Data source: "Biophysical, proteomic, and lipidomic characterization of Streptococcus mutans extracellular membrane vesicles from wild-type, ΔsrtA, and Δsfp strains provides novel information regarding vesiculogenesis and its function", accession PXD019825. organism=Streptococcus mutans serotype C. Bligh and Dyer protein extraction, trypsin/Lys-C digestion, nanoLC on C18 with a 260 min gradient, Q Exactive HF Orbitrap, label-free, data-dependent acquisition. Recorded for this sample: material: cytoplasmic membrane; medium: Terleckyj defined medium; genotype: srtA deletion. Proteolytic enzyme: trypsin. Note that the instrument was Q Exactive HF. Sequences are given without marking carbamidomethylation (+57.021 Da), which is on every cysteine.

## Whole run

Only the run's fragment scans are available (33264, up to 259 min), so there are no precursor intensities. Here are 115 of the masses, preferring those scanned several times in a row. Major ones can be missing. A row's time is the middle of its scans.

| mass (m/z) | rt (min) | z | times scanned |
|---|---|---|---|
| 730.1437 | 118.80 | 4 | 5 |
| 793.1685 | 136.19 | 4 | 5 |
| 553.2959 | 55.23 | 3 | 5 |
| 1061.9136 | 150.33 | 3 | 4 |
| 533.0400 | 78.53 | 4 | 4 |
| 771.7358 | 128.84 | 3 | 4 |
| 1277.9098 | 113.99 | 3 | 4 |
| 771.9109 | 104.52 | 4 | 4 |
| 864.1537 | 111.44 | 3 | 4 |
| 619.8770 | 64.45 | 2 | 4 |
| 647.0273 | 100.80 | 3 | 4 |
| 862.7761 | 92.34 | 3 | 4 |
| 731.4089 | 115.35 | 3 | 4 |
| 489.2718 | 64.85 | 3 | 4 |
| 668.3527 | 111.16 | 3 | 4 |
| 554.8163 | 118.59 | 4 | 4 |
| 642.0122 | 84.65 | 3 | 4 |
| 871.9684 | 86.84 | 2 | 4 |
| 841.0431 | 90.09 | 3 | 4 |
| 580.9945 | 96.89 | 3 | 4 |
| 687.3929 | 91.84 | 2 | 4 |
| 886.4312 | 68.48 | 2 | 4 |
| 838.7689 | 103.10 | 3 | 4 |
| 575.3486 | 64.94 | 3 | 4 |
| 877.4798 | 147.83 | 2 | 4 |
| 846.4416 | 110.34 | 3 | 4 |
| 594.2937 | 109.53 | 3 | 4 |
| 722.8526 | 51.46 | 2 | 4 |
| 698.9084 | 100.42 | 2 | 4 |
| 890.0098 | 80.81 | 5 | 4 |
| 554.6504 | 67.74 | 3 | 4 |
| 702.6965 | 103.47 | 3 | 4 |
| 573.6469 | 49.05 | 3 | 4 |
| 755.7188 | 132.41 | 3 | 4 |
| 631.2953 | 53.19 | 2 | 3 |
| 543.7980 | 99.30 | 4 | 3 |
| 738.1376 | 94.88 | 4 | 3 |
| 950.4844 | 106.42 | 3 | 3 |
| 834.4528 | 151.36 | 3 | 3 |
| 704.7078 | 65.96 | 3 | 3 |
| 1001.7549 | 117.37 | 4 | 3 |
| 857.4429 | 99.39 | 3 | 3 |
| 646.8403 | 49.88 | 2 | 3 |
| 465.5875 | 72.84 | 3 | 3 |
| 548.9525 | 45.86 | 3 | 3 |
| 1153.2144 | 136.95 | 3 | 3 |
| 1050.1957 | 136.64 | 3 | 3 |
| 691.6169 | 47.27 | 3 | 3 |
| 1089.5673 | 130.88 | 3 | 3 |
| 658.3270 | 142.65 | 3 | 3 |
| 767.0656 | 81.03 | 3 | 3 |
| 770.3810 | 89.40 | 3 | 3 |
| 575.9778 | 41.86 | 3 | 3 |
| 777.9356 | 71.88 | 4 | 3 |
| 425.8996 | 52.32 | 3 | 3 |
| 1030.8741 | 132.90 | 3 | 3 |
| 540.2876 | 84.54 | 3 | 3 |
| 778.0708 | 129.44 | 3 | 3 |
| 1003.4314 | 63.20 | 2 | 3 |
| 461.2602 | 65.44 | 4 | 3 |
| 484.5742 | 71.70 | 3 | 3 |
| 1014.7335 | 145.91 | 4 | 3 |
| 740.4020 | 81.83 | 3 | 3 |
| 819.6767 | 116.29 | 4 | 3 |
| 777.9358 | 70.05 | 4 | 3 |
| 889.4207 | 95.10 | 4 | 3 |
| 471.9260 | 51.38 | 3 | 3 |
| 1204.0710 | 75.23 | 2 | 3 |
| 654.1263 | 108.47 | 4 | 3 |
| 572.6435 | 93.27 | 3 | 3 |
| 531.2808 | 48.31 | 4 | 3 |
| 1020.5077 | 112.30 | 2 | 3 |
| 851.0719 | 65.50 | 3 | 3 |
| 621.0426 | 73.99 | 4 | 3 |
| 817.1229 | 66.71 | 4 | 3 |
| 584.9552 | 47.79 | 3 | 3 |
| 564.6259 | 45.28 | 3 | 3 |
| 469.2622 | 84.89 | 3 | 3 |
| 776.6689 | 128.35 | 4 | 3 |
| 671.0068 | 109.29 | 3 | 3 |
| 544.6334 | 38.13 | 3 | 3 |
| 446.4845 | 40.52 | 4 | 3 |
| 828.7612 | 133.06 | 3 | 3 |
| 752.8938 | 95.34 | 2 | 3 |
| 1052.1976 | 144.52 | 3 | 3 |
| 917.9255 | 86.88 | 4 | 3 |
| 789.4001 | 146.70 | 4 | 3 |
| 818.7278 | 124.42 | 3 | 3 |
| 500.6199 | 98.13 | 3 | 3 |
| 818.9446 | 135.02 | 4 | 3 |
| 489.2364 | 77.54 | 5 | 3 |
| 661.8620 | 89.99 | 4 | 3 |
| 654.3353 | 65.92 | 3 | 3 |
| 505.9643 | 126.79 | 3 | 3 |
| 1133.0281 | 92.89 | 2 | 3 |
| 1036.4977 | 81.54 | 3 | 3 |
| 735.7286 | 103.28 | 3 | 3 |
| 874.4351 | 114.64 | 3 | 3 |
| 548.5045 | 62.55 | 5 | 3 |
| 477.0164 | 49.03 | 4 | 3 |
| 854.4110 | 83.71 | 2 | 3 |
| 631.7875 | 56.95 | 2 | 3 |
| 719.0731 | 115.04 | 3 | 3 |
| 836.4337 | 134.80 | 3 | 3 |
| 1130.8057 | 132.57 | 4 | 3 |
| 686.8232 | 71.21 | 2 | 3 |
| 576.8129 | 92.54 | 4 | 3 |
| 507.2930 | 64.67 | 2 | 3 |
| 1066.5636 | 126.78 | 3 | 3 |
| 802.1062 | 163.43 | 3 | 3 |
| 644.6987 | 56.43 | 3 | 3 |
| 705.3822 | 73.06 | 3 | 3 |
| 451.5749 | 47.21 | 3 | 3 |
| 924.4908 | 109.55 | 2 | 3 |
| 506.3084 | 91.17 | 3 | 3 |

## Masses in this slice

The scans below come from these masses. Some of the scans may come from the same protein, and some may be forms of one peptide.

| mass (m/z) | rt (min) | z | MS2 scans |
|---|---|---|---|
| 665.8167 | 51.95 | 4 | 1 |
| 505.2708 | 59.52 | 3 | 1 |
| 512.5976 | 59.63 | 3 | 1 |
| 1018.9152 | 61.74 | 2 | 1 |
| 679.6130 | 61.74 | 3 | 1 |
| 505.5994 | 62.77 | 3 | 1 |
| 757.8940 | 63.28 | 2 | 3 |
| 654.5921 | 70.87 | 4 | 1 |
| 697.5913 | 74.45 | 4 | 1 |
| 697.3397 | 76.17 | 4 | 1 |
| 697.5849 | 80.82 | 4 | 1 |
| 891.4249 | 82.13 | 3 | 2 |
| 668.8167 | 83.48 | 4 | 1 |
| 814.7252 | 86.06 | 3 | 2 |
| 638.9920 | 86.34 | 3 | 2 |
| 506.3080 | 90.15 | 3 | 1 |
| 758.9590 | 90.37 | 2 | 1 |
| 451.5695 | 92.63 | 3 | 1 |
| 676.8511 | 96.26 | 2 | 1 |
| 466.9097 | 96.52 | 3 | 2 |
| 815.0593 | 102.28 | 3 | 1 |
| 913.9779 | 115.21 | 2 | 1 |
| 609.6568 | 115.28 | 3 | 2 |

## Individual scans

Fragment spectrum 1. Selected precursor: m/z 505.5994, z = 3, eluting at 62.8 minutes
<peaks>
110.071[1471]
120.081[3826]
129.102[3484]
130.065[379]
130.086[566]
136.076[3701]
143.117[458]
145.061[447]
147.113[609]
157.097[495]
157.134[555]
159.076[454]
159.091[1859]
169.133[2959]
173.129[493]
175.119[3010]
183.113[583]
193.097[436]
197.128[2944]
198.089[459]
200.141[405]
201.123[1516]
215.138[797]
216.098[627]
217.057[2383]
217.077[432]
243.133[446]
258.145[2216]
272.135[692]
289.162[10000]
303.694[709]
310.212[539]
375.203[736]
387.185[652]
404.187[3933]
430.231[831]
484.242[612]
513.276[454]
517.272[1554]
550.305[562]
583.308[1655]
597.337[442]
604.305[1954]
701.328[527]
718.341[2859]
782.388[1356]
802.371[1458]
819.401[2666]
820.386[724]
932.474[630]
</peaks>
Proposed sequence: SGLEPVITNSLN(+0.98)NR
Estimated probability: 99%
Protein: Glucosyltransferase-S (gtfD, P49331)
What each peak is: {"y2": 289.162, "y3": 404.187, "y1": 175.119, "internal PV-CO": 169.133, "internal PV": 197.128, "y6": 718.341, "y7": 819.401, "b3": 258.145, "y5": 604.305, "b6": 583.308, "y4": 517.272, "internal SL": 201.123, "y7-NH3": 802.371, "internal IT": 215.138, "y2-NH3": 272.135, "b4": 387.185, "y8": 932.474, "internal TN": 216.098, "b5": 484.242, "internal SL-H2O": 183.113, "internal PVI": 310.212, "y6-NH3": 701.328, "internal SL-CO": 173.129, "internal TN-H2O": 198.089, "b2": 145.061, "internal LE": 243.133}

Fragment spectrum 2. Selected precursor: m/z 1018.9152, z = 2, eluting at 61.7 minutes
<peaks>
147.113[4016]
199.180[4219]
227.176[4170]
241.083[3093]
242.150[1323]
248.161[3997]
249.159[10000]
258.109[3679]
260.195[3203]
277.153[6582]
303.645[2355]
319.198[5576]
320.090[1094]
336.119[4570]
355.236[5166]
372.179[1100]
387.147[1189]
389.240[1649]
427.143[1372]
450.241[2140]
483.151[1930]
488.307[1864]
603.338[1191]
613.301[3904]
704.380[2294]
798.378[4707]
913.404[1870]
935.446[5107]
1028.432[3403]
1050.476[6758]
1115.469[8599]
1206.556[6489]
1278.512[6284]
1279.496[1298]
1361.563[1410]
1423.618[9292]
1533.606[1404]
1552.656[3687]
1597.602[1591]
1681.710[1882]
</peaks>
Proposed sequence: LYYGDM(+15.99)YSDDGQYMATK
Estimated probability: 99%
Protein: Glucosyltransferase-S (gtfD, P49331)
What each peak is: {"a2": 249.159, "y10": 1115.469, "b2": 277.153, "y11": 1278.512, "y3": 319.198, "y7": 798.378, "internal YGD": 336.119, "y1": 147.113, "y2": 248.161, "y5": 613.301, "y9": 1028.432, "y4": 450.241, "internal YGDM(+15.99)": 483.151, "y8": 913.404, "y14": 1597.602, "y12-CH4SO": 1361.563, "y14-CH4SO": 1533.606, "internal GDM(+15.99)": 320.090}
Probably co-isolated: ILQEEGCGVDCATDVELK, charge 2, m/z 1018.47; its peaks: b2 227.176, y2 260.195, y3 389.240, y4 488.307, y5 603.338, y6 704.380, y8 935.446, y9 1050.476, y13 1423.618, y14 1552.656, y15 1681.710

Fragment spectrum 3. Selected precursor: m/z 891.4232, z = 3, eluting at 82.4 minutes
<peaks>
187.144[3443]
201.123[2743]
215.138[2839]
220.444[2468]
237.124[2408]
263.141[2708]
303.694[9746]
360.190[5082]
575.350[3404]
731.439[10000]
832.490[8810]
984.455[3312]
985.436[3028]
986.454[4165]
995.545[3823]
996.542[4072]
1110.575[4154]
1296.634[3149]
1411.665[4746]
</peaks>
Proposed sequence: ITYVEGDKSHMDWDYTGVLTSVR
Estimated probability: 90%
Protein: Glucosyltransferase-S (gtfD, P49331)
What each peak is: {"y7": 731.439, "y8": 832.490, "b3-H2O": 360.190, "y12": 1411.665, "y10": 1110.575, "y9 isotope": 996.542, "y9": 995.545, "a2": 187.144, "y5": 575.350, "y11": 1296.634, "b2": 215.138}

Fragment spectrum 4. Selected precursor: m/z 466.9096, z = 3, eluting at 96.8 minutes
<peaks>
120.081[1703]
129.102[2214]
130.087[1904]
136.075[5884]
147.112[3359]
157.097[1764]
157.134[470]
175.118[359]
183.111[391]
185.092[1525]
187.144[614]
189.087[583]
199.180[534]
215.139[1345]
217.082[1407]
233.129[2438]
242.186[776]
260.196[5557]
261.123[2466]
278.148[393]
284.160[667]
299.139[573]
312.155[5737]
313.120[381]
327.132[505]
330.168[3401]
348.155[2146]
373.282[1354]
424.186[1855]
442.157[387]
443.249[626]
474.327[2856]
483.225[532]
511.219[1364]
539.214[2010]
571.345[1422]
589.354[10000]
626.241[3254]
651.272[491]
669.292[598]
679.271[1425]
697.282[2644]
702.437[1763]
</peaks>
Proposed sequence: SPYYDAIDTLLK
Estimated probability: 99%
Protein: Glucosyltransferase-S (gtfD, P49331)
What each peak is: {"y5": 589.354, "imm. Y": 136.075, "internal IDT-H2O": 312.155, "y2": 260.196, "internal IDT": 330.168, "y1": 147.112, "b5": 626.241, "y4": 474.327, "b6": 697.282, "internal PY": 261.123, "internal PY-CO": 233.129, "y1-H2O": 129.102, "b3": 348.155, "internal PYYD": 539.214, "y1-NH3": 130.087, "internal PYY": 424.186, "a2": 157.097, "y6": 702.437, "b2": 185.092, "b6-H2O": 679.271, "y5-H2O": 571.345, "internal DT": 217.082, "b4": 511.219, "y3": 373.282, "internal TL": 215.139, "y2-H2O": 242.186, "internal IDTL": 443.249, "y3++": 187.144, "internal DT-CO": 189.087, "internal YY-CO": 299.139, "a4": 483.225, "internal YY": 327.132, "internal YYD": 442.157}

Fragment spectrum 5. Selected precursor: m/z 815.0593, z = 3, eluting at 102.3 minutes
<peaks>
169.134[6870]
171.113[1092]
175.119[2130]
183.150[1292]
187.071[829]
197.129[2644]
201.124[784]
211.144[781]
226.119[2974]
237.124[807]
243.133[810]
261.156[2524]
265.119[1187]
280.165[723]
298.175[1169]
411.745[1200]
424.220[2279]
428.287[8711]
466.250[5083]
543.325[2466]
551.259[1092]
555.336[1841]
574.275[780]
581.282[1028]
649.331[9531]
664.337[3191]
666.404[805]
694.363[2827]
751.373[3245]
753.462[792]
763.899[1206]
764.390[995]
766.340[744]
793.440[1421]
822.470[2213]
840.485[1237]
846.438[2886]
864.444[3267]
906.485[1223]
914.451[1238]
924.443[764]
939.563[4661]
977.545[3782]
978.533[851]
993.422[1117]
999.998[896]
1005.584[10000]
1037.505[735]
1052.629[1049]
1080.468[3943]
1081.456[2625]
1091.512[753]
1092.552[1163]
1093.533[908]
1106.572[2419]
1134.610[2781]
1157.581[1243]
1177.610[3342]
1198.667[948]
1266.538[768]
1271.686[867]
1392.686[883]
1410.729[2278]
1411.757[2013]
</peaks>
Proposed sequence: NAIDHLSILEAWSDNDPQYNK
Estimated probability: 99%
Protein: Glucosyltransferase-S (gtfD, P49331) (or a close relative)
What each peak is: {"y5": 649.331, "y9": 1080.468, "b9": 977.545, "b11": 1177.610, "b8": 864.444, "b7": 751.373, "b6": 664.337, "b8-H2O": 846.438, "y2": 261.156, "b10": 1106.572, "y3": 424.220, "y8": 993.422, "b5": 551.259, "y10": 1266.538}

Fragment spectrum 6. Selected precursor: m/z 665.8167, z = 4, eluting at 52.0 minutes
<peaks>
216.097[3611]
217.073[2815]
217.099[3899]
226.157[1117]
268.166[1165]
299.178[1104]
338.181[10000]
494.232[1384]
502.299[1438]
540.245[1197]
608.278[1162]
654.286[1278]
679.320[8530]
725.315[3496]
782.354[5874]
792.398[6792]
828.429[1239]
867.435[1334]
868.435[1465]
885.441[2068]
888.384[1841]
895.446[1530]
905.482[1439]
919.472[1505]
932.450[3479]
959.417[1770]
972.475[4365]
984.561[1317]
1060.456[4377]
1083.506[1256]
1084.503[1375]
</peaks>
Proposed sequence: DHLQGGALLYSNSDKTAYANSDYR as its M+1 isotope
Estimated probability: 98%
Protein: Glucosyltransferase-S (gtfD, P49331)
What each peak is: {"y2": 338.181, "b7": 679.320, "b8": 792.398, "y9": 1060.456, "y6": 725.315, "y7": 888.384, "y8": 959.417, "b9": 905.482, "b4": 494.232, "y5": 654.286, "y20++": 1083.506, "y4": 540.245, "b6": 608.278}

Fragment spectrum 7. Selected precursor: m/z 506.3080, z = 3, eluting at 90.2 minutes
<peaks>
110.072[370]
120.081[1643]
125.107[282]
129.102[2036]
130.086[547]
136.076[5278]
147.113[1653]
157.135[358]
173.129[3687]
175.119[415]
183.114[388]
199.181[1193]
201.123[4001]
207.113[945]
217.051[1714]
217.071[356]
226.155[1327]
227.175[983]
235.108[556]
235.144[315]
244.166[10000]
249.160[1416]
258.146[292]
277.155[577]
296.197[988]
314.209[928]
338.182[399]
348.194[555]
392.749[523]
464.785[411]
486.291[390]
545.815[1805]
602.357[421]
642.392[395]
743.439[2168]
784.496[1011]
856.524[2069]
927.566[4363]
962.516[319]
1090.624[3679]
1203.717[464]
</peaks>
Proposed sequence: LSLLYALTRPLEK
Estimated probability: 99%
Protein: Glucosyltransferase-S (gtfD, P49331)
What each peak is: {"imm. Y": 136.076, "y8": 927.566, "b2": 201.123, "a2": 173.129, "y9": 1090.624, "y6": 743.439, "y7": 856.524, "y1-H2O": 129.102, "y9++": 545.815, "y1": 147.113, "internal LY-CO": 249.160, "internal LL-CO": 199.181, "b3-H2O": 296.197, "internal LL": 227.175, "internal YA-CO": 207.113, "b3": 314.209, "internal LY": 277.155, "internal YA": 235.108, "internal LYA": 348.194, "y1-NH3": 130.086, "y10": 1203.717, "y10++": 602.357, "y5": 642.392, "y4": 486.291, "b2-H2O": 183.114, "y2-H2O": 258.146}

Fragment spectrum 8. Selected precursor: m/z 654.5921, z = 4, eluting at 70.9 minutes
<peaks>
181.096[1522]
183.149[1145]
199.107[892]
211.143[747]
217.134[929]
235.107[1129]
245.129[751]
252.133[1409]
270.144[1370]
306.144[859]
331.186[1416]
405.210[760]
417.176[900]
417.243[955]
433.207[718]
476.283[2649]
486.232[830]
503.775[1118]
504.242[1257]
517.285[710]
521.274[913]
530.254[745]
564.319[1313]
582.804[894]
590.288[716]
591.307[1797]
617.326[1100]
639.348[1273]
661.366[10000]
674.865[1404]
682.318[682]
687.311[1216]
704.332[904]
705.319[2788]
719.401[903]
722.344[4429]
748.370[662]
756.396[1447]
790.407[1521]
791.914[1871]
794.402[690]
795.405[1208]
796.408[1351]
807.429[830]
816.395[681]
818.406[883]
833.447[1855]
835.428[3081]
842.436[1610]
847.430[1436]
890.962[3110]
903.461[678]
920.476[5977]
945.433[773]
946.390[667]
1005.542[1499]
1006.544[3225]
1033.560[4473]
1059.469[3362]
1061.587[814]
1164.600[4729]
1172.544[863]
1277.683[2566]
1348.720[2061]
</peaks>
Proposed sequence: KYTQSNIPTAYALMLSNKDSITR
Estimated probability: 99%
Protein: Glucosyltransferase-S (gtfD, P49331)
What each peak is: {"y8": 920.476, "y10": 1164.600, "y9": 1033.560, "b6": 722.344, "y16++": 890.962, "b7": 835.428, "b6-NH3": 705.319, "y4": 476.283, "y11": 1277.683, "y12": 1348.720, "y7": 833.447, "y5": 591.307, "y15++": 842.436, "internal PT-H2O": 181.096, "y13++": 756.396, "b4-H2O++": 252.133, "y12++": 674.865, "internal PTA": 270.144, "y11++": 639.348, "b4-NH3": 504.242, "internal IP-CO": 183.149, "internal AY": 235.107, "internal PTAYAL": 617.326, "internal LM-CO": 217.134, "b4": 521.274, "b6-H2O": 704.332, "y6": 719.401, "y10++": 582.804, "internal PT": 199.107, "b7-NH3": 818.406, "internal AYA": 306.144, "a7": 807.429, "internal LM": 245.129, "internal IP": 211.143, "internal PTAY": 433.207, "b5-H2O": 590.288, "y9++": 517.285}
Probably co-isolated: LSSVHYEENLEPFIER, charge 3, m/z 654.66; its peaks: y3 417.243, y5 661.366, y6 790.407, b8 945.433, b9 1059.469

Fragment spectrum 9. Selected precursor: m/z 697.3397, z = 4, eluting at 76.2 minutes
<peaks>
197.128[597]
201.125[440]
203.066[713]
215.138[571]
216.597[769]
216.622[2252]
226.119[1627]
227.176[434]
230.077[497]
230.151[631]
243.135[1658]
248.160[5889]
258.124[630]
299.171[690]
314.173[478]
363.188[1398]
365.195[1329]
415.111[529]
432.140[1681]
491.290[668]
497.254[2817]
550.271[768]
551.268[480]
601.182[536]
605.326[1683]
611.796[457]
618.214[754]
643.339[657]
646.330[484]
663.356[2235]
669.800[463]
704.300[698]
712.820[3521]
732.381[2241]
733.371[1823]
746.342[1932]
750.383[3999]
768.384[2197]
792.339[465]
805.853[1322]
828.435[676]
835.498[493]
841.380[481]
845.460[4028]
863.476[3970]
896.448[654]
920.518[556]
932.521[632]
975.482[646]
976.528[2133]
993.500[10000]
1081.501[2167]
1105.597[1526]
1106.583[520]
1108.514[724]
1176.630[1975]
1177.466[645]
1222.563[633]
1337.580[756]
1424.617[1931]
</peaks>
Proposed sequence: NAINHLSILEAWSDNDPQYNKDTK
Estimated probability: 99%
Protein: Glucosyltransferase-S (gtfD, P49331)
What each peak is: {"y8": 993.500, "y2": 248.160, "b8-H2O": 845.460, "b7": 750.383, "b8": 863.476, "y12++": 712.820, "y8++": 497.254, "b7-H2O": 732.381, "b6": 663.356, "y6": 768.384, "b11": 1176.630, "internal PQYNKD": 746.342, "y12": 1424.617, "b7-NH3": 733.371, "y5": 605.326, "internal LE": 243.135, "internal PQ": 226.119, "b10": 1105.597, "y3": 363.188, "internal INH": 365.195, "y13++": 805.853, "b5": 550.271, "y11": 1337.580, "y9": 1108.514, "internal SD": 203.066, "y12-NH3++": 704.300, "b3": 299.171, "y4": 491.290, "y7": 896.448, "y8-H2O": 975.482, "y10": 1222.563, "y2-H2O": 230.151, "internal AW": 258.124, "internal LE-CO": 215.138, "internal DN": 230.077, "b6-NH3": 646.330, "y14++": 841.380, "internal LEA": 314.173, "y10++": 611.796, "internal LS": 201.125, "internal IL": 227.176}

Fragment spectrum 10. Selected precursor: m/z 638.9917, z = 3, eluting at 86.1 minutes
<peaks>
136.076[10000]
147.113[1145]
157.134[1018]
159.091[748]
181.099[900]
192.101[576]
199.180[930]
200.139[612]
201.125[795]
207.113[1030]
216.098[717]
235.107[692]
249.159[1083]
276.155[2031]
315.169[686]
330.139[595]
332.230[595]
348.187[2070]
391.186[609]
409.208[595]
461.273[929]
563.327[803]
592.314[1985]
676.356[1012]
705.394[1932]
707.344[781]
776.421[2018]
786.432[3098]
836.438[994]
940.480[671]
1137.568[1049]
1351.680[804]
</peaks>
Proposed sequence: YTQSNIPTAYALMLSNK
Estimated probability: 90%
Protein: Glucosyltransferase-S (gtfD, P49331)
What each peak is: {"imm. Y": 136.076, "y3": 348.187, "y7": 776.421, "y5": 592.314, "y6": 705.394, "y1": 147.113, "internal AY-CO": 207.113, "y4": 461.273, "internal LS": 201.125, "b6": 707.344, "internal QS": 216.098, "internal AY": 235.107, "internal QSN": 330.139}

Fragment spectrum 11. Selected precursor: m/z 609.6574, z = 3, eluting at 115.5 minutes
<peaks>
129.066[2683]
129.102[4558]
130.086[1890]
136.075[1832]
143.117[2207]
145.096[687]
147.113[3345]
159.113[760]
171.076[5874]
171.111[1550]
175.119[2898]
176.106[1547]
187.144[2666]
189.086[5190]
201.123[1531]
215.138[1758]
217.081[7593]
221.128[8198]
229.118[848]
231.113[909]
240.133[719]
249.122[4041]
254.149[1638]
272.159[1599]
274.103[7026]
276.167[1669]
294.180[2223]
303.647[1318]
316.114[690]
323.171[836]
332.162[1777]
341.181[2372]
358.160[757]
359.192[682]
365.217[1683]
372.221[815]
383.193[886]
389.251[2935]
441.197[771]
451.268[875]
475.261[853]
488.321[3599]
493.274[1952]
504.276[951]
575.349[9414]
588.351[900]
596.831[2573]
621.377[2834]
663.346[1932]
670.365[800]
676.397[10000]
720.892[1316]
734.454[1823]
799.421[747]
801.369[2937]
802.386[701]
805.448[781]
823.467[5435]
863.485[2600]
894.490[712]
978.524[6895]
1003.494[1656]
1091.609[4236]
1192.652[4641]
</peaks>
Proposed sequence: TDGLTFTLDELKQAFK
Estimated probability: 99%
Protein: Glucosyltransferase-S (gtfD, P49331)
What each peak is: {"b2": 217.081, "b3": 274.103, "y8": 978.524, "a2": 189.086, "y10": 1192.652, "y1-H2O": 129.102, "y9": 1091.609, "y1": 147.113, "y10++": 596.831, "y2": 294.180, "y4": 493.274, "y1-NH3": 130.086, "y6": 734.454, "y3": 365.217, "internal GLT-H2O": 254.149, "internal GLT": 272.159, "y12++": 720.892, "y11++": 670.365, "internal LDE": 358.160}

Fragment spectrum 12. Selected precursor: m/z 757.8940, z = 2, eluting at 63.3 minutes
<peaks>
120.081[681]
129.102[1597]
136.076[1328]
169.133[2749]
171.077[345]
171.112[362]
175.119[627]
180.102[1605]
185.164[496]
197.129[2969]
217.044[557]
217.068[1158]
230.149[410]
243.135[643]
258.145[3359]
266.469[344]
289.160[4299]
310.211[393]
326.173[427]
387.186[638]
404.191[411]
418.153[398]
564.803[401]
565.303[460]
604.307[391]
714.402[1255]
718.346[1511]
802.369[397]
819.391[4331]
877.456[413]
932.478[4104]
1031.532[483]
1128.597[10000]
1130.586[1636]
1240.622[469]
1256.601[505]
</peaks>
Same neutral mass as scan 1, in a different charge state. Recurring here: scan 1's b4, y1, y2, y3, y5, y6, y7 and y8.
Proposed sequence: SGLEPVITNSLN(+0.98)NR
Estimated probability: 95%
Protein: Glucosyltransferase-S (gtfD, P49331)
What each peak is: {"y10": 1128.597, "y7": 819.391, "y2": 289.160, "y8": 932.478, "b3": 258.145, "internal PV": 197.129, "internal PV-CO": 169.133, "y6": 718.346, "internal LE": 243.135, "b4": 387.186, "y1": 175.119, "y11-NH3": 1240.622, "b6-H2O": 565.303, "internal EPV": 326.173, "y3": 404.191, "a3": 230.149, "y10++": 564.803, "y7-NH3": 802.369, "internal PVI": 310.211, "y5": 604.307, "internal GL": 171.112}

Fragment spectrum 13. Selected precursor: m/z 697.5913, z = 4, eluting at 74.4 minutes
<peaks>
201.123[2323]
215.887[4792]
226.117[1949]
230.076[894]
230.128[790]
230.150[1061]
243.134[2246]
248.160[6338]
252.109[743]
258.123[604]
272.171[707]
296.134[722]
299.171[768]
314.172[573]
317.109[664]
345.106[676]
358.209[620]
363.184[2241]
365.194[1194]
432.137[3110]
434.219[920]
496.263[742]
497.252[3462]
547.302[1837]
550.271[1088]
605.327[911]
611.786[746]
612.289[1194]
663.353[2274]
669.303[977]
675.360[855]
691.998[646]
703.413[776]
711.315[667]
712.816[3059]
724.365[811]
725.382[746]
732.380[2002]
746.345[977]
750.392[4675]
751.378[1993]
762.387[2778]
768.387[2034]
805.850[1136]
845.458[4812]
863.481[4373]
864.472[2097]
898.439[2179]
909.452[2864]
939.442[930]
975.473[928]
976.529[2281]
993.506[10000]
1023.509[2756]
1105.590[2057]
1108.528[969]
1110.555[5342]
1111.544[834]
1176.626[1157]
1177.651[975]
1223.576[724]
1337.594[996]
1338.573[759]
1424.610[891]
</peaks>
Proposed sequence: NAINHLSILEAWSDNDPQYNKDTK as its M+1 isotope
Estimated probability: 90%
Protein: Glucosyltransferase-S (gtfD, P49331)
What each peak is: {"y8": 993.506, "y2": 248.160, "b8-H2O": 845.458, "b7": 750.392, "b8": 863.481, "y8++": 497.252, "internal SDND": 432.137, "y12++": 712.816, "internal LS": 201.123, "b6": 663.353, "internal LE": 243.134, "y3": 363.184, "b10": 1105.590, "y6": 768.387, "b7-H2O": 732.380, "internal PQ": 226.117, "internal INH": 365.194, "y10++ isotope": 612.289, "b11": 1176.626, "y13++": 805.850, "b5": 550.271, "y2-H2O": 230.150, "y11": 1337.594, "y11++": 669.303, "internal PQYNKD": 746.345, "y9": 1108.528, "y8-H2O": 975.473, "y5": 605.327, "internal DN": 230.076, "y12": 1424.610, "internal AW-CO": 230.128, "b3": 299.171, "y10++": 611.786, "b13++": 725.382, "internal NH": 252.109, "internal DND": 345.106, "internal SDN": 317.109, "internal AW": 258.123, "internal LEA": 314.172}

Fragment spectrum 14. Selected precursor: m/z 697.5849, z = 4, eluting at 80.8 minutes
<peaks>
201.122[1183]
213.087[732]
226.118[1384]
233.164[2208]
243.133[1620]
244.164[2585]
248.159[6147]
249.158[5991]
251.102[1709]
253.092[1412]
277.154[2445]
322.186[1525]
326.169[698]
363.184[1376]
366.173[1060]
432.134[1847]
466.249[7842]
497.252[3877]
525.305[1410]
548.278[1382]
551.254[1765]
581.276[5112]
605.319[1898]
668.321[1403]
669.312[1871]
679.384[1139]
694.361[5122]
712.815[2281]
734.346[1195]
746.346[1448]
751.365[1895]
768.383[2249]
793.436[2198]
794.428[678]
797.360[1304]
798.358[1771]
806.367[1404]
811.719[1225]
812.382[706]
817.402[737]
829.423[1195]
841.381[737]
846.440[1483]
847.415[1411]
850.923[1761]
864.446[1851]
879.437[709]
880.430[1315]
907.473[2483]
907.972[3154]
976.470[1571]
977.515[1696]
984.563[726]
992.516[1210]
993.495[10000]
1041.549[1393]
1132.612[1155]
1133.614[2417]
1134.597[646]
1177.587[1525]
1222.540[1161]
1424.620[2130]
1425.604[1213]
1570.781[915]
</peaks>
Relative to scan 5, the neutral mass is about 344.15 Da heavier. Shared peaks include scan 5's b5, b7 and b8. Shifted by that mass: scan 5's y2 to 605.319 (y5 here), y3 to 768.383 (y6 here), y5 to 993.495 (y8 here), y9 to 1424.620 (y12 here).
Proposed sequence: NAIDHLSILEAWSDNDPQYNKDTK
Estimated probability: 90%
Protein: Glucosyltransferase-S (gtfD, P49331) (or a close relative)
What each peak is: {"y8": 993.495, "y2": 248.159, "y8++": 497.252, "y12++": 712.815, "y6": 768.383, "y12": 1424.620, "y5": 605.319, "b7": 751.365, "b8": 864.446, "internal SDND": 432.134, "b5": 551.254, "y8-NH3": 976.470, "b8-H2O": 846.440, "internal PQYNKD": 746.346, "b8-NH3": 847.415, "y3": 363.184, "b7-NH3": 734.346, "internal IDH": 366.173, "y14++": 841.381}
Probably co-isolated: ALHDNFSIKEGLM(+15.99)TTIHAYTGDQMVLDGPHR, charge 5, m/z 697.54; its peaks: b3 322.186, y4 466.249, y5 581.276, y6 694.361

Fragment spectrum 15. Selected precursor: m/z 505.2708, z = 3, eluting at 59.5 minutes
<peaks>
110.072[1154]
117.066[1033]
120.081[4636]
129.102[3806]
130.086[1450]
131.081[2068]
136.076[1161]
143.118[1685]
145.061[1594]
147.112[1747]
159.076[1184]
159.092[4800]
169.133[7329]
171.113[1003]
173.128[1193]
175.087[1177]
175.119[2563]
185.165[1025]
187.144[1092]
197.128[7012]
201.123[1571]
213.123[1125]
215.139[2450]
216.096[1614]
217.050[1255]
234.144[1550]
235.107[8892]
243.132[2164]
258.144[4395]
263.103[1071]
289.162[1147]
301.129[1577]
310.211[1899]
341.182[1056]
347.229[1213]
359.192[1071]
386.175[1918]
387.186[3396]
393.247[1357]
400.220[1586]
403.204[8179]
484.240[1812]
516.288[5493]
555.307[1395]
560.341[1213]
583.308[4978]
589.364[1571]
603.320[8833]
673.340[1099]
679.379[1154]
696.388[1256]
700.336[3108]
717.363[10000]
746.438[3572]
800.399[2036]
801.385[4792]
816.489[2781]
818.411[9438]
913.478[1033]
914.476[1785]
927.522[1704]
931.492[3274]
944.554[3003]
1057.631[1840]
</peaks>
Against scan 12, this peptide measures about 0.98 Da lighter. Recurring here: that scan's b3, b4, y1 and y2. Shifted by that mass: scan 12's y3 to 403.204, y5 to 603.320, y6 to 717.363, y7 to 818.411, y8 to 931.492.
Proposed sequence: SGLEPVITNSLNNR
Estimated probability: 99%
Protein: Glucosyltransferase-S (gtfD, P49331)
What each peak is: {"y6": 717.363, "y7": 818.411, "y5": 603.320, "y3": 403.204, "internal PV-CO": 169.133, "internal PV": 197.128, "y4": 516.288, "b6": 583.308, "y7-NH3": 801.385, "b3": 258.144, "b4": 387.186, "y8": 931.492, "y6-NH3": 700.336, "y1": 175.119, "internal IT": 215.139, "internal LE": 243.132, "y7-H2O": 800.399, "y3-NH3": 386.175, "internal PVI": 310.211, "b5": 484.240, "internal GL-CO": 143.118, "b2": 145.061, "internal SL": 201.123, "y10-H2O++": 555.307, "b7": 696.388, "internal SL-CO": 173.128, "y2": 289.162, "internal IT-CO": 187.144, "a4": 359.192, "y8-H2O": 913.478, "a2": 117.066, "internal GL": 171.113}
Probably co-isolated: ASGGWLQNLNSLKK, charge 3, m/z 505.95; its peaks: y1 147.112, b2 159.076, b3 216.096, y5 589.364, y7 816.489, y8 944.554, y9 1057.631

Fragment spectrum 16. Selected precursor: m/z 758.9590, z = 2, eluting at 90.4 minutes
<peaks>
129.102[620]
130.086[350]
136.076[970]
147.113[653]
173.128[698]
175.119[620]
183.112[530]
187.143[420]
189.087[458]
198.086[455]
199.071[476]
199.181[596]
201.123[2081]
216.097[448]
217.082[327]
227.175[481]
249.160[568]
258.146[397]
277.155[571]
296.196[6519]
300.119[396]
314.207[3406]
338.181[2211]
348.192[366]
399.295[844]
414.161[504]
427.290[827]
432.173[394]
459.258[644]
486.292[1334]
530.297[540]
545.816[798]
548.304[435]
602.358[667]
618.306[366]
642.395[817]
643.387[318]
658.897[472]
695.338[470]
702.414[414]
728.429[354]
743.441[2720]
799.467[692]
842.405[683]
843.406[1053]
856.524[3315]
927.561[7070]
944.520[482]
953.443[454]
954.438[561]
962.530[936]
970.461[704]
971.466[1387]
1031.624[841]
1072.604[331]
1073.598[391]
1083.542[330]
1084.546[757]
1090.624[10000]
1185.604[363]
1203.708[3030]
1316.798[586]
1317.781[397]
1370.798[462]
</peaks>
Same neutral mass as scan 7, in a different charge state and at about the same time. Shared peaks include that scan's y5, y6, y7, y8, y9, y9++, y10 and y10++.
Proposed sequence: LSLLYALTRPLEK
Estimated probability: 99%
Protein: Glucosyltransferase-S (gtfD, P49331)
What each peak is: {"y9": 1090.624, "y8": 927.561, "b3-H2O": 296.196, "b3": 314.207, "y7": 856.524, "y10": 1203.708, "y6": 743.441, "b2": 201.123, "y4": 486.292, "imm. Y": 136.076, "a4": 399.295, "b9": 1031.624, "b4": 427.290, "y5": 642.395, "y9++": 545.816, "a2": 173.128, "y10++": 602.358, "y1": 147.113, "y1-H2O": 129.102, "internal LL-CO": 199.181, "y11": 1316.798, "internal LY": 277.155, "internal LY-CO": 249.160, "b2-H2O": 183.112, "internal LL": 227.175, "y11++": 658.897, "b12": 1370.798, "y12++": 702.414, "y2-H2O": 258.146, "y9-NH3": 1073.598, "internal LYA": 348.192, "y1-NH3": 130.086, "y9-H2O": 1072.604, "b6-H2O": 643.387}

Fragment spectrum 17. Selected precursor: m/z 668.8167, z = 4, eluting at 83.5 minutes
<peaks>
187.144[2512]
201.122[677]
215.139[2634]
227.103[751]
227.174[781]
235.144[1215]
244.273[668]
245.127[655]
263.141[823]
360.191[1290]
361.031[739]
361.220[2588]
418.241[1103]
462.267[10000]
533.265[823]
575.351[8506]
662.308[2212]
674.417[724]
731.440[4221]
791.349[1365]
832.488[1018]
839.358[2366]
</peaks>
Same neutral mass as scan 3, in a different charge state. Recurring here: that scan's b2, y5, y7 and y8.
Proposed sequence: ITYVEGDKSHMDWDYTGVLTSVR
Estimated probability: 90%
Protein: Glucosyltransferase-S (gtfD, P49331)
What each peak is: {"y4": 462.267, "y5": 575.351, "y7": 731.440, "b2": 215.139, "y3": 361.220, "a2": 187.144, "b14++": 839.358, "b3-H2O": 360.191, "internal YV-CO": 235.144, "y8": 832.488, "internal YV": 263.141, "y6": 674.417}

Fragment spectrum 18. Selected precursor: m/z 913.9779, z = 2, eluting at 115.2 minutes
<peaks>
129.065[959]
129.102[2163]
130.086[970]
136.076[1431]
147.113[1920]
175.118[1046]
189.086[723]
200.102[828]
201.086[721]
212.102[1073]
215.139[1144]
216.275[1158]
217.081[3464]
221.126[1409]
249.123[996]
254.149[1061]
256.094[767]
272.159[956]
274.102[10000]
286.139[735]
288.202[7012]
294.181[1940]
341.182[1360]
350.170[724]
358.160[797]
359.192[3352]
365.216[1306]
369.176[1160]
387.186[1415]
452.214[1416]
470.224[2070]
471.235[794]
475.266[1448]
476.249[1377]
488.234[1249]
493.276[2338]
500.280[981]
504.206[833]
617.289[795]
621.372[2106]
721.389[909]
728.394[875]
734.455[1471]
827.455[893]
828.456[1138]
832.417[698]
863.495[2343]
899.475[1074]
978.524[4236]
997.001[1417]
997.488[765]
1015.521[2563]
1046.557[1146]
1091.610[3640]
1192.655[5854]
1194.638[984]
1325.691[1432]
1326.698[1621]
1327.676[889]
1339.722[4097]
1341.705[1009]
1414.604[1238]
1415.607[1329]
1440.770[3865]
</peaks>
Same neutral mass as scan 11, in a different charge state and at about the same time. The peaks in common include that scan's y1, y2, y3, y4, y6, y8, y9 and y10.
Proposed sequence: TDGLTFTLDELKQAFK
Estimated probability: 99%
Protein: Glucosyltransferase-S (gtfD, P49331)
What each peak is: {"b3": 274.102, "y10": 1192.655, "y8": 978.524, "y11": 1339.722, "y12": 1440.770, "y9": 1091.610, "b2": 217.081, "a4": 359.192, "y7": 863.495, "y4": 493.276, "y1-H2O": 129.102, "y5": 621.372, "b5-H2O": 470.224, "y2": 294.181, "y1": 147.113, "y6": 734.455, "y4-H2O": 475.266, "b4": 387.186, "internal TF-CO": 221.126, "y4-NH3": 476.249, "y3": 365.216, "b5": 488.234, "b4-H2O": 369.176, "internal LT": 215.139, "internal GLT-H2O": 254.149, "internal TF": 249.123, "y1-NH3": 130.086, "internal GLT": 272.159, "internal QA": 200.102, "internal LDE": 358.160, "b6-H2O": 617.289, "b3-H2O": 256.094, "internal DGL": 286.139, "internal TFT": 350.170, "a2": 189.086, "b15-NH3++": 832.417}

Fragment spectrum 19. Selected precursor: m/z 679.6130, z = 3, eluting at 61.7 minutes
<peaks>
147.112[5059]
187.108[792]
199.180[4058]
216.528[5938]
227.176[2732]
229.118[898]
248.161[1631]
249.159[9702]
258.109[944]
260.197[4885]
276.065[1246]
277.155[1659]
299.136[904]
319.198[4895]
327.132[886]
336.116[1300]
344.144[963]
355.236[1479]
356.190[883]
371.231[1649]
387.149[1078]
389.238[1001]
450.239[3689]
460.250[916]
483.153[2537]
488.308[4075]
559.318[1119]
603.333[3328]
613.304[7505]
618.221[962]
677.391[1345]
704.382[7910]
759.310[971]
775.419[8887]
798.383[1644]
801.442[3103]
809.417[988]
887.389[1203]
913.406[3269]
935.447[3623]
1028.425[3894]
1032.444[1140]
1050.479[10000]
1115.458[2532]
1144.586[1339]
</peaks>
The same neutral mass as scan 2, at another charge and at about the same time. The peaks in common include scan 2's y2, y3, y4, y5, y7, y8, y9 and y10.
Proposed sequence: LYYGDM(+15.99)YSDDGQYMATK
Estimated probability: 99%
Protein: Glucosyltransferase-S (gtfD, P49331)
What each peak is: {"a2": 249.159, "y5": 613.304, "y1": 147.112, "y3": 319.198, "y9": 1028.425, "y4": 450.239, "y8": 913.406, "internal YGDM(+15.99)": 483.153, "y10": 1115.458, "b2": 277.155, "y7": 798.383, "y2": 248.161, "b6": 759.310}
Probably co-isolated: ILQEEGCGVDCATDVELK, charge 3, m/z 679.31; its peaks: b2 227.176, y2 260.197, b3 355.236, y3 389.238, y4 488.308, y5 603.333, y6 704.382, y7 775.419, b8 887.389, y8 935.447, y9 1050.479

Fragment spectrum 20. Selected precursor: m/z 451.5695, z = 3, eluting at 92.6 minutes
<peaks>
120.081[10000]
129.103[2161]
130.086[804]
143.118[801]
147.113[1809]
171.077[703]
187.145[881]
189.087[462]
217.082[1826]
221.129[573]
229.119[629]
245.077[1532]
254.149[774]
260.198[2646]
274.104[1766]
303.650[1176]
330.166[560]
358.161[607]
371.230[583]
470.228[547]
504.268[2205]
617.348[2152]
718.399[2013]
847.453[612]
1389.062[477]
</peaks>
Against scan 18, the neutral mass is about 474.25 Da lighter. Recurring here: scan 18's b2, b3 and y1. Shifted by that mass: that scan's y6 to 260.198 (y2 here), y8 to 504.268 (y4 here), y9 to 617.348 (y5 here), y10 to 718.399 (y6 here).
Proposed sequence: TDGLTFTLDELK
Estimated probability: 99%
Protein: Glucosyltransferase-S (gtfD, P49331)
What each peak is: {"imm. F": 120.081, "y2": 260.198, "y4": 504.268, "y1-H2O": 129.103, "y5": 617.348, "y6": 718.399, "b2": 217.082, "y1": 147.113, "b3": 274.104, "internal DE": 245.077, "y1-NH3": 130.086, "internal LD": 229.119, "y7-H2O": 847.453, "internal LDE": 358.161, "y3-H2O": 371.230, "internal TLD": 330.166, "b5-H2O": 470.228, "a2": 189.087}

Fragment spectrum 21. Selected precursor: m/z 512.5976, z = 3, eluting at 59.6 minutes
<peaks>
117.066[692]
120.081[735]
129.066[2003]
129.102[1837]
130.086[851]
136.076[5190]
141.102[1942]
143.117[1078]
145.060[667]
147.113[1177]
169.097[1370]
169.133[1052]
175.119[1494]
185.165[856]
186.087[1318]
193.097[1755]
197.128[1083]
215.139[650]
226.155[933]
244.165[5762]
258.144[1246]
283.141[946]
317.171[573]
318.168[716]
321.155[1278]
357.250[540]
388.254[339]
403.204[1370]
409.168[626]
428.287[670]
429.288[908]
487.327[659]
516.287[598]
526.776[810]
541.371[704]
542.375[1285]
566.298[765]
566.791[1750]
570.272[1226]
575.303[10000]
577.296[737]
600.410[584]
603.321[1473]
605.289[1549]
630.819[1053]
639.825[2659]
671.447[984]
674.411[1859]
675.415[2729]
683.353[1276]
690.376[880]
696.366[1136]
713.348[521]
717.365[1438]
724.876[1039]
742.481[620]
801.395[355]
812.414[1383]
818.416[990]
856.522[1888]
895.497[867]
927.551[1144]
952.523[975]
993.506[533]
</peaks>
Compared with scan 15, this peptide measures about 21.98 Da heavier. Shared peaks include that scan's b2, b3, y1, y3, y4, y5, y6 and y7. Shifted by that mass: that scan's b4 to 409.168, b6 to 605.289.
Proposed sequence: SGLEPVITNSLNNR with a sodium ion in place of a proton (+21.982 Da); the site is not settled
Estimated probability: 90%
Protein: Glucosyltransferase-S (gtfD, P49331)
What each peak is: {"y11++": 639.825, "b6": 605.289, "y1": 175.119, "y5": 603.321, "y6": 717.365, "y3": 403.204, "b3": 258.144, "y12++": 696.366, "y11-H2O++": 630.819, "y13++": 724.876, "y7": 818.416, "a6": 577.296, "a2": 117.066, "b2": 145.060, "b4": 409.168, "y4": 516.287}

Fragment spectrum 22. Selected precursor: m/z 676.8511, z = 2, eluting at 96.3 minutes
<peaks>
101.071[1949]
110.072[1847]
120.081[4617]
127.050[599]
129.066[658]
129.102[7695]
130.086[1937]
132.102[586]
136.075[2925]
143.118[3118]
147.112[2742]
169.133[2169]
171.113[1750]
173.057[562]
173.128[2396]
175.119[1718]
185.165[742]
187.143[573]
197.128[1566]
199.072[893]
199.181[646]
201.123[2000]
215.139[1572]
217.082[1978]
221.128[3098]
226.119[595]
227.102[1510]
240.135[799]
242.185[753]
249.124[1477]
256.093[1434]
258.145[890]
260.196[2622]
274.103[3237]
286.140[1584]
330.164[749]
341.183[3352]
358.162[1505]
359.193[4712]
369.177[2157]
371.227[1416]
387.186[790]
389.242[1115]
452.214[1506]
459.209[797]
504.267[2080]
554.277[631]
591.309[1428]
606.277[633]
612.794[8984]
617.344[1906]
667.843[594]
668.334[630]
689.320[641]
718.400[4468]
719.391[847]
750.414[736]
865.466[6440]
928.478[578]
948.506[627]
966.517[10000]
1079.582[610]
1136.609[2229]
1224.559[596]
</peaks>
The same neutral mass as scan 20, in a different charge state, but 4 min later. Recurring here: that scan's b2, b3, y1, y2, y4, y5 and y6.
Proposed sequence: TDGLTFTLDELK
Estimated probability: 99%
Protein: Glucosyltransferase-S (gtfD, P49331)
What each peak is: {"y8": 966.517, "y1-H2O": 129.102, "y7": 865.466, "a4": 359.193, "imm. F": 120.081, "y6": 718.400, "b3": 274.103, "internal GL-CO": 143.118, "internal TF-CO": 221.128, "y1": 147.112, "y2": 260.196, "y10": 1136.609, "b4-H2O": 369.177, "y4": 504.267, "b2": 217.082, "y1-NH3": 130.086, "y5": 617.344, "internal GL": 171.113, "internal DGL": 286.140, "internal LT": 215.139, "internal LT-H2O": 197.128, "internal LDE": 358.162, "internal TF": 249.124, "b3-H2O": 256.093, "y3-H2O": 371.227, "y3": 389.242, "b2-H2O": 199.072, "internal TLDE": 459.209, "b4": 387.186, "y2-H2O": 242.185, "internal TLD": 330.164, "prec-NH3++": 668.334, "y8-H2O": 948.506, "y9": 1079.582, "prec-H2O++": 667.843, "internal LT-CO": 187.143, "internal DG": 173.057}

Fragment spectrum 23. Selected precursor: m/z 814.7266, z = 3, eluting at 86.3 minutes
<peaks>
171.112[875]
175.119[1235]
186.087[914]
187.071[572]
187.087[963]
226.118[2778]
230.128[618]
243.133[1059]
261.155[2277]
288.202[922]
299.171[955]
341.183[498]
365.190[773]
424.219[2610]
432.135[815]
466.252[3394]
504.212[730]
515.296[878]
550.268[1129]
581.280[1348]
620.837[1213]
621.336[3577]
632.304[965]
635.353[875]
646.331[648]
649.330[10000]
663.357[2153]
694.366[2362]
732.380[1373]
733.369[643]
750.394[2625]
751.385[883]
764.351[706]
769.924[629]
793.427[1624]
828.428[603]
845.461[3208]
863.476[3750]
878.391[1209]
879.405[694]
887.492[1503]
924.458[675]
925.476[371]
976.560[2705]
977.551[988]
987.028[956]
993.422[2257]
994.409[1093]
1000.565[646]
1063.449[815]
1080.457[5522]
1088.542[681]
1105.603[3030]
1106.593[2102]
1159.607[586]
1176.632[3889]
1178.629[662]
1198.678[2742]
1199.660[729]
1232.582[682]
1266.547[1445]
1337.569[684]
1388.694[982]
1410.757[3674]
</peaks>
Relative to scan 9, the neutral mass is about 344.17 Da lighter. Shared peaks include scan 9's b3, b5, b6, b7, b8, b10 and b11. Moved by the same mass: that scan's y5 to 261.155 (y2 here), y6 to 424.219 (y3 here), y8 to 649.330 (y5 here), y9 to 764.351 (y6 here), y10 to 878.391 (y7 here).
Proposed sequence: NAINHLSILEAWSDNDPQYNK
Estimated probability: 99%
Protein: Glucosyltransferase-S (gtfD, P49331)
What each peak is: {"y5": 649.330, "y9": 1080.457, "b11": 1176.632, "b8": 863.476, "b8-H2O": 845.461, "b10": 1105.603, "internal PQ": 226.118, "b9": 976.560, "b7": 750.394, "y3": 424.219, "y2": 261.155, "y8": 993.422, "b6": 663.357, "y10": 1266.547, "b7-H2O": 732.380, "y7": 878.391, "b5": 550.268, "internal LE": 243.133, "y5-NH3": 632.304, "b3": 299.171, "b2": 186.087, "internal SDND": 432.135, "y9-NH3": 1063.449, "internal INH": 365.190, "y6": 764.351, "y11": 1337.569, "b6-NH3": 646.331, "b7-NH3": 733.369, "b11-NH3": 1159.607}

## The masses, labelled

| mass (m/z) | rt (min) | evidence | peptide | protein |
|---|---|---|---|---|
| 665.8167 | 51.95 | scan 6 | DHLQGGALLYSNSDKTAYANSDYR as its M+1 isotope | gtfD |
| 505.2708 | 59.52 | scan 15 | SGLEPVITNSLNNR | gtfD |
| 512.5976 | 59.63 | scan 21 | SGLEPVITNSLNNR, carrying a sodium ion in place of a proton (+21.982 Da) at an undetermined site | gtfD |
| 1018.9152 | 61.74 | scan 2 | LYYGDM(+15.99)YSDDGQYMATK | gtfD |
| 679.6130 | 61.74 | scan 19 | LYYGDM(+15.99)YSDDGQYMATK | gtfD |
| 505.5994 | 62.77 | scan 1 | SGLEPVITNSLN(+0.98)NR | gtfD |
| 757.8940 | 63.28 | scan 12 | SGLEPVITNSLN(+0.98)NR | gtfD |
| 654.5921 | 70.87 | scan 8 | KYTQSNIPTAYALMLSNKDSITR | gtfD |
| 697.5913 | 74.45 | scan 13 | NAINHLSILEAWSDNDPQYNKDTK as its M+1 isotope | gtfD |
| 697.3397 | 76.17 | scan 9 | NAINHLSILEAWSDNDPQYNKDTK | gtfD |
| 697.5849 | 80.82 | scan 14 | NAIDHLSILEAWSDNDPQYNKDTK | gtfD (or a close relative) |
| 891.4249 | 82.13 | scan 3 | ITYVEGDKSHMDWDYTGVLTSVR | gtfD |
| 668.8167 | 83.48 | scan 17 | ITYVEGDKSHMDWDYTGVLTSVR | gtfD |
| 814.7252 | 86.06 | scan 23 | NAINHLSILEAWSDNDPQYNK | gtfD |
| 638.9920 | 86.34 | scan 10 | YTQSNIPTAYALMLSNK | gtfD |
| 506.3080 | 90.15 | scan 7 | LSLLYALTRPLEK | gtfD |
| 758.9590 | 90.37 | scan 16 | LSLLYALTRPLEK | gtfD |
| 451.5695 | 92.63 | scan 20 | TDGLTFTLDELK | gtfD |
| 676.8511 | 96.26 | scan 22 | TDGLTFTLDELK | gtfD |
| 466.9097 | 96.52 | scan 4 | SPYYDAIDTLLK | gtfD |
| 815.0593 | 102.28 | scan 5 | NAIDHLSILEAWSDNDPQYNK | gtfD (or a close relative) |
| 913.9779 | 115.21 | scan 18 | TDGLTFTLDELKQAFK | gtfD |
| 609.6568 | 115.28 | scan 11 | TDGLTFTLDELKQAFK | gtfD |

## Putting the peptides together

- Scans 1, 2, 3, 4, 5, 6, 7, 8, 9, 10, 11, 12, 13, 14, 15, 16, 17, 18, 19, 20, 21, 22 and 23: 14 peptides of Glucosyltransferase-S (gtfD, P49331). These scans cover residues 371-394, 494-517, 529-541, 551-564, 603-618, 630-681 and 695-717 of its 1462 residues. 2 of the peptides could also come from a close relative.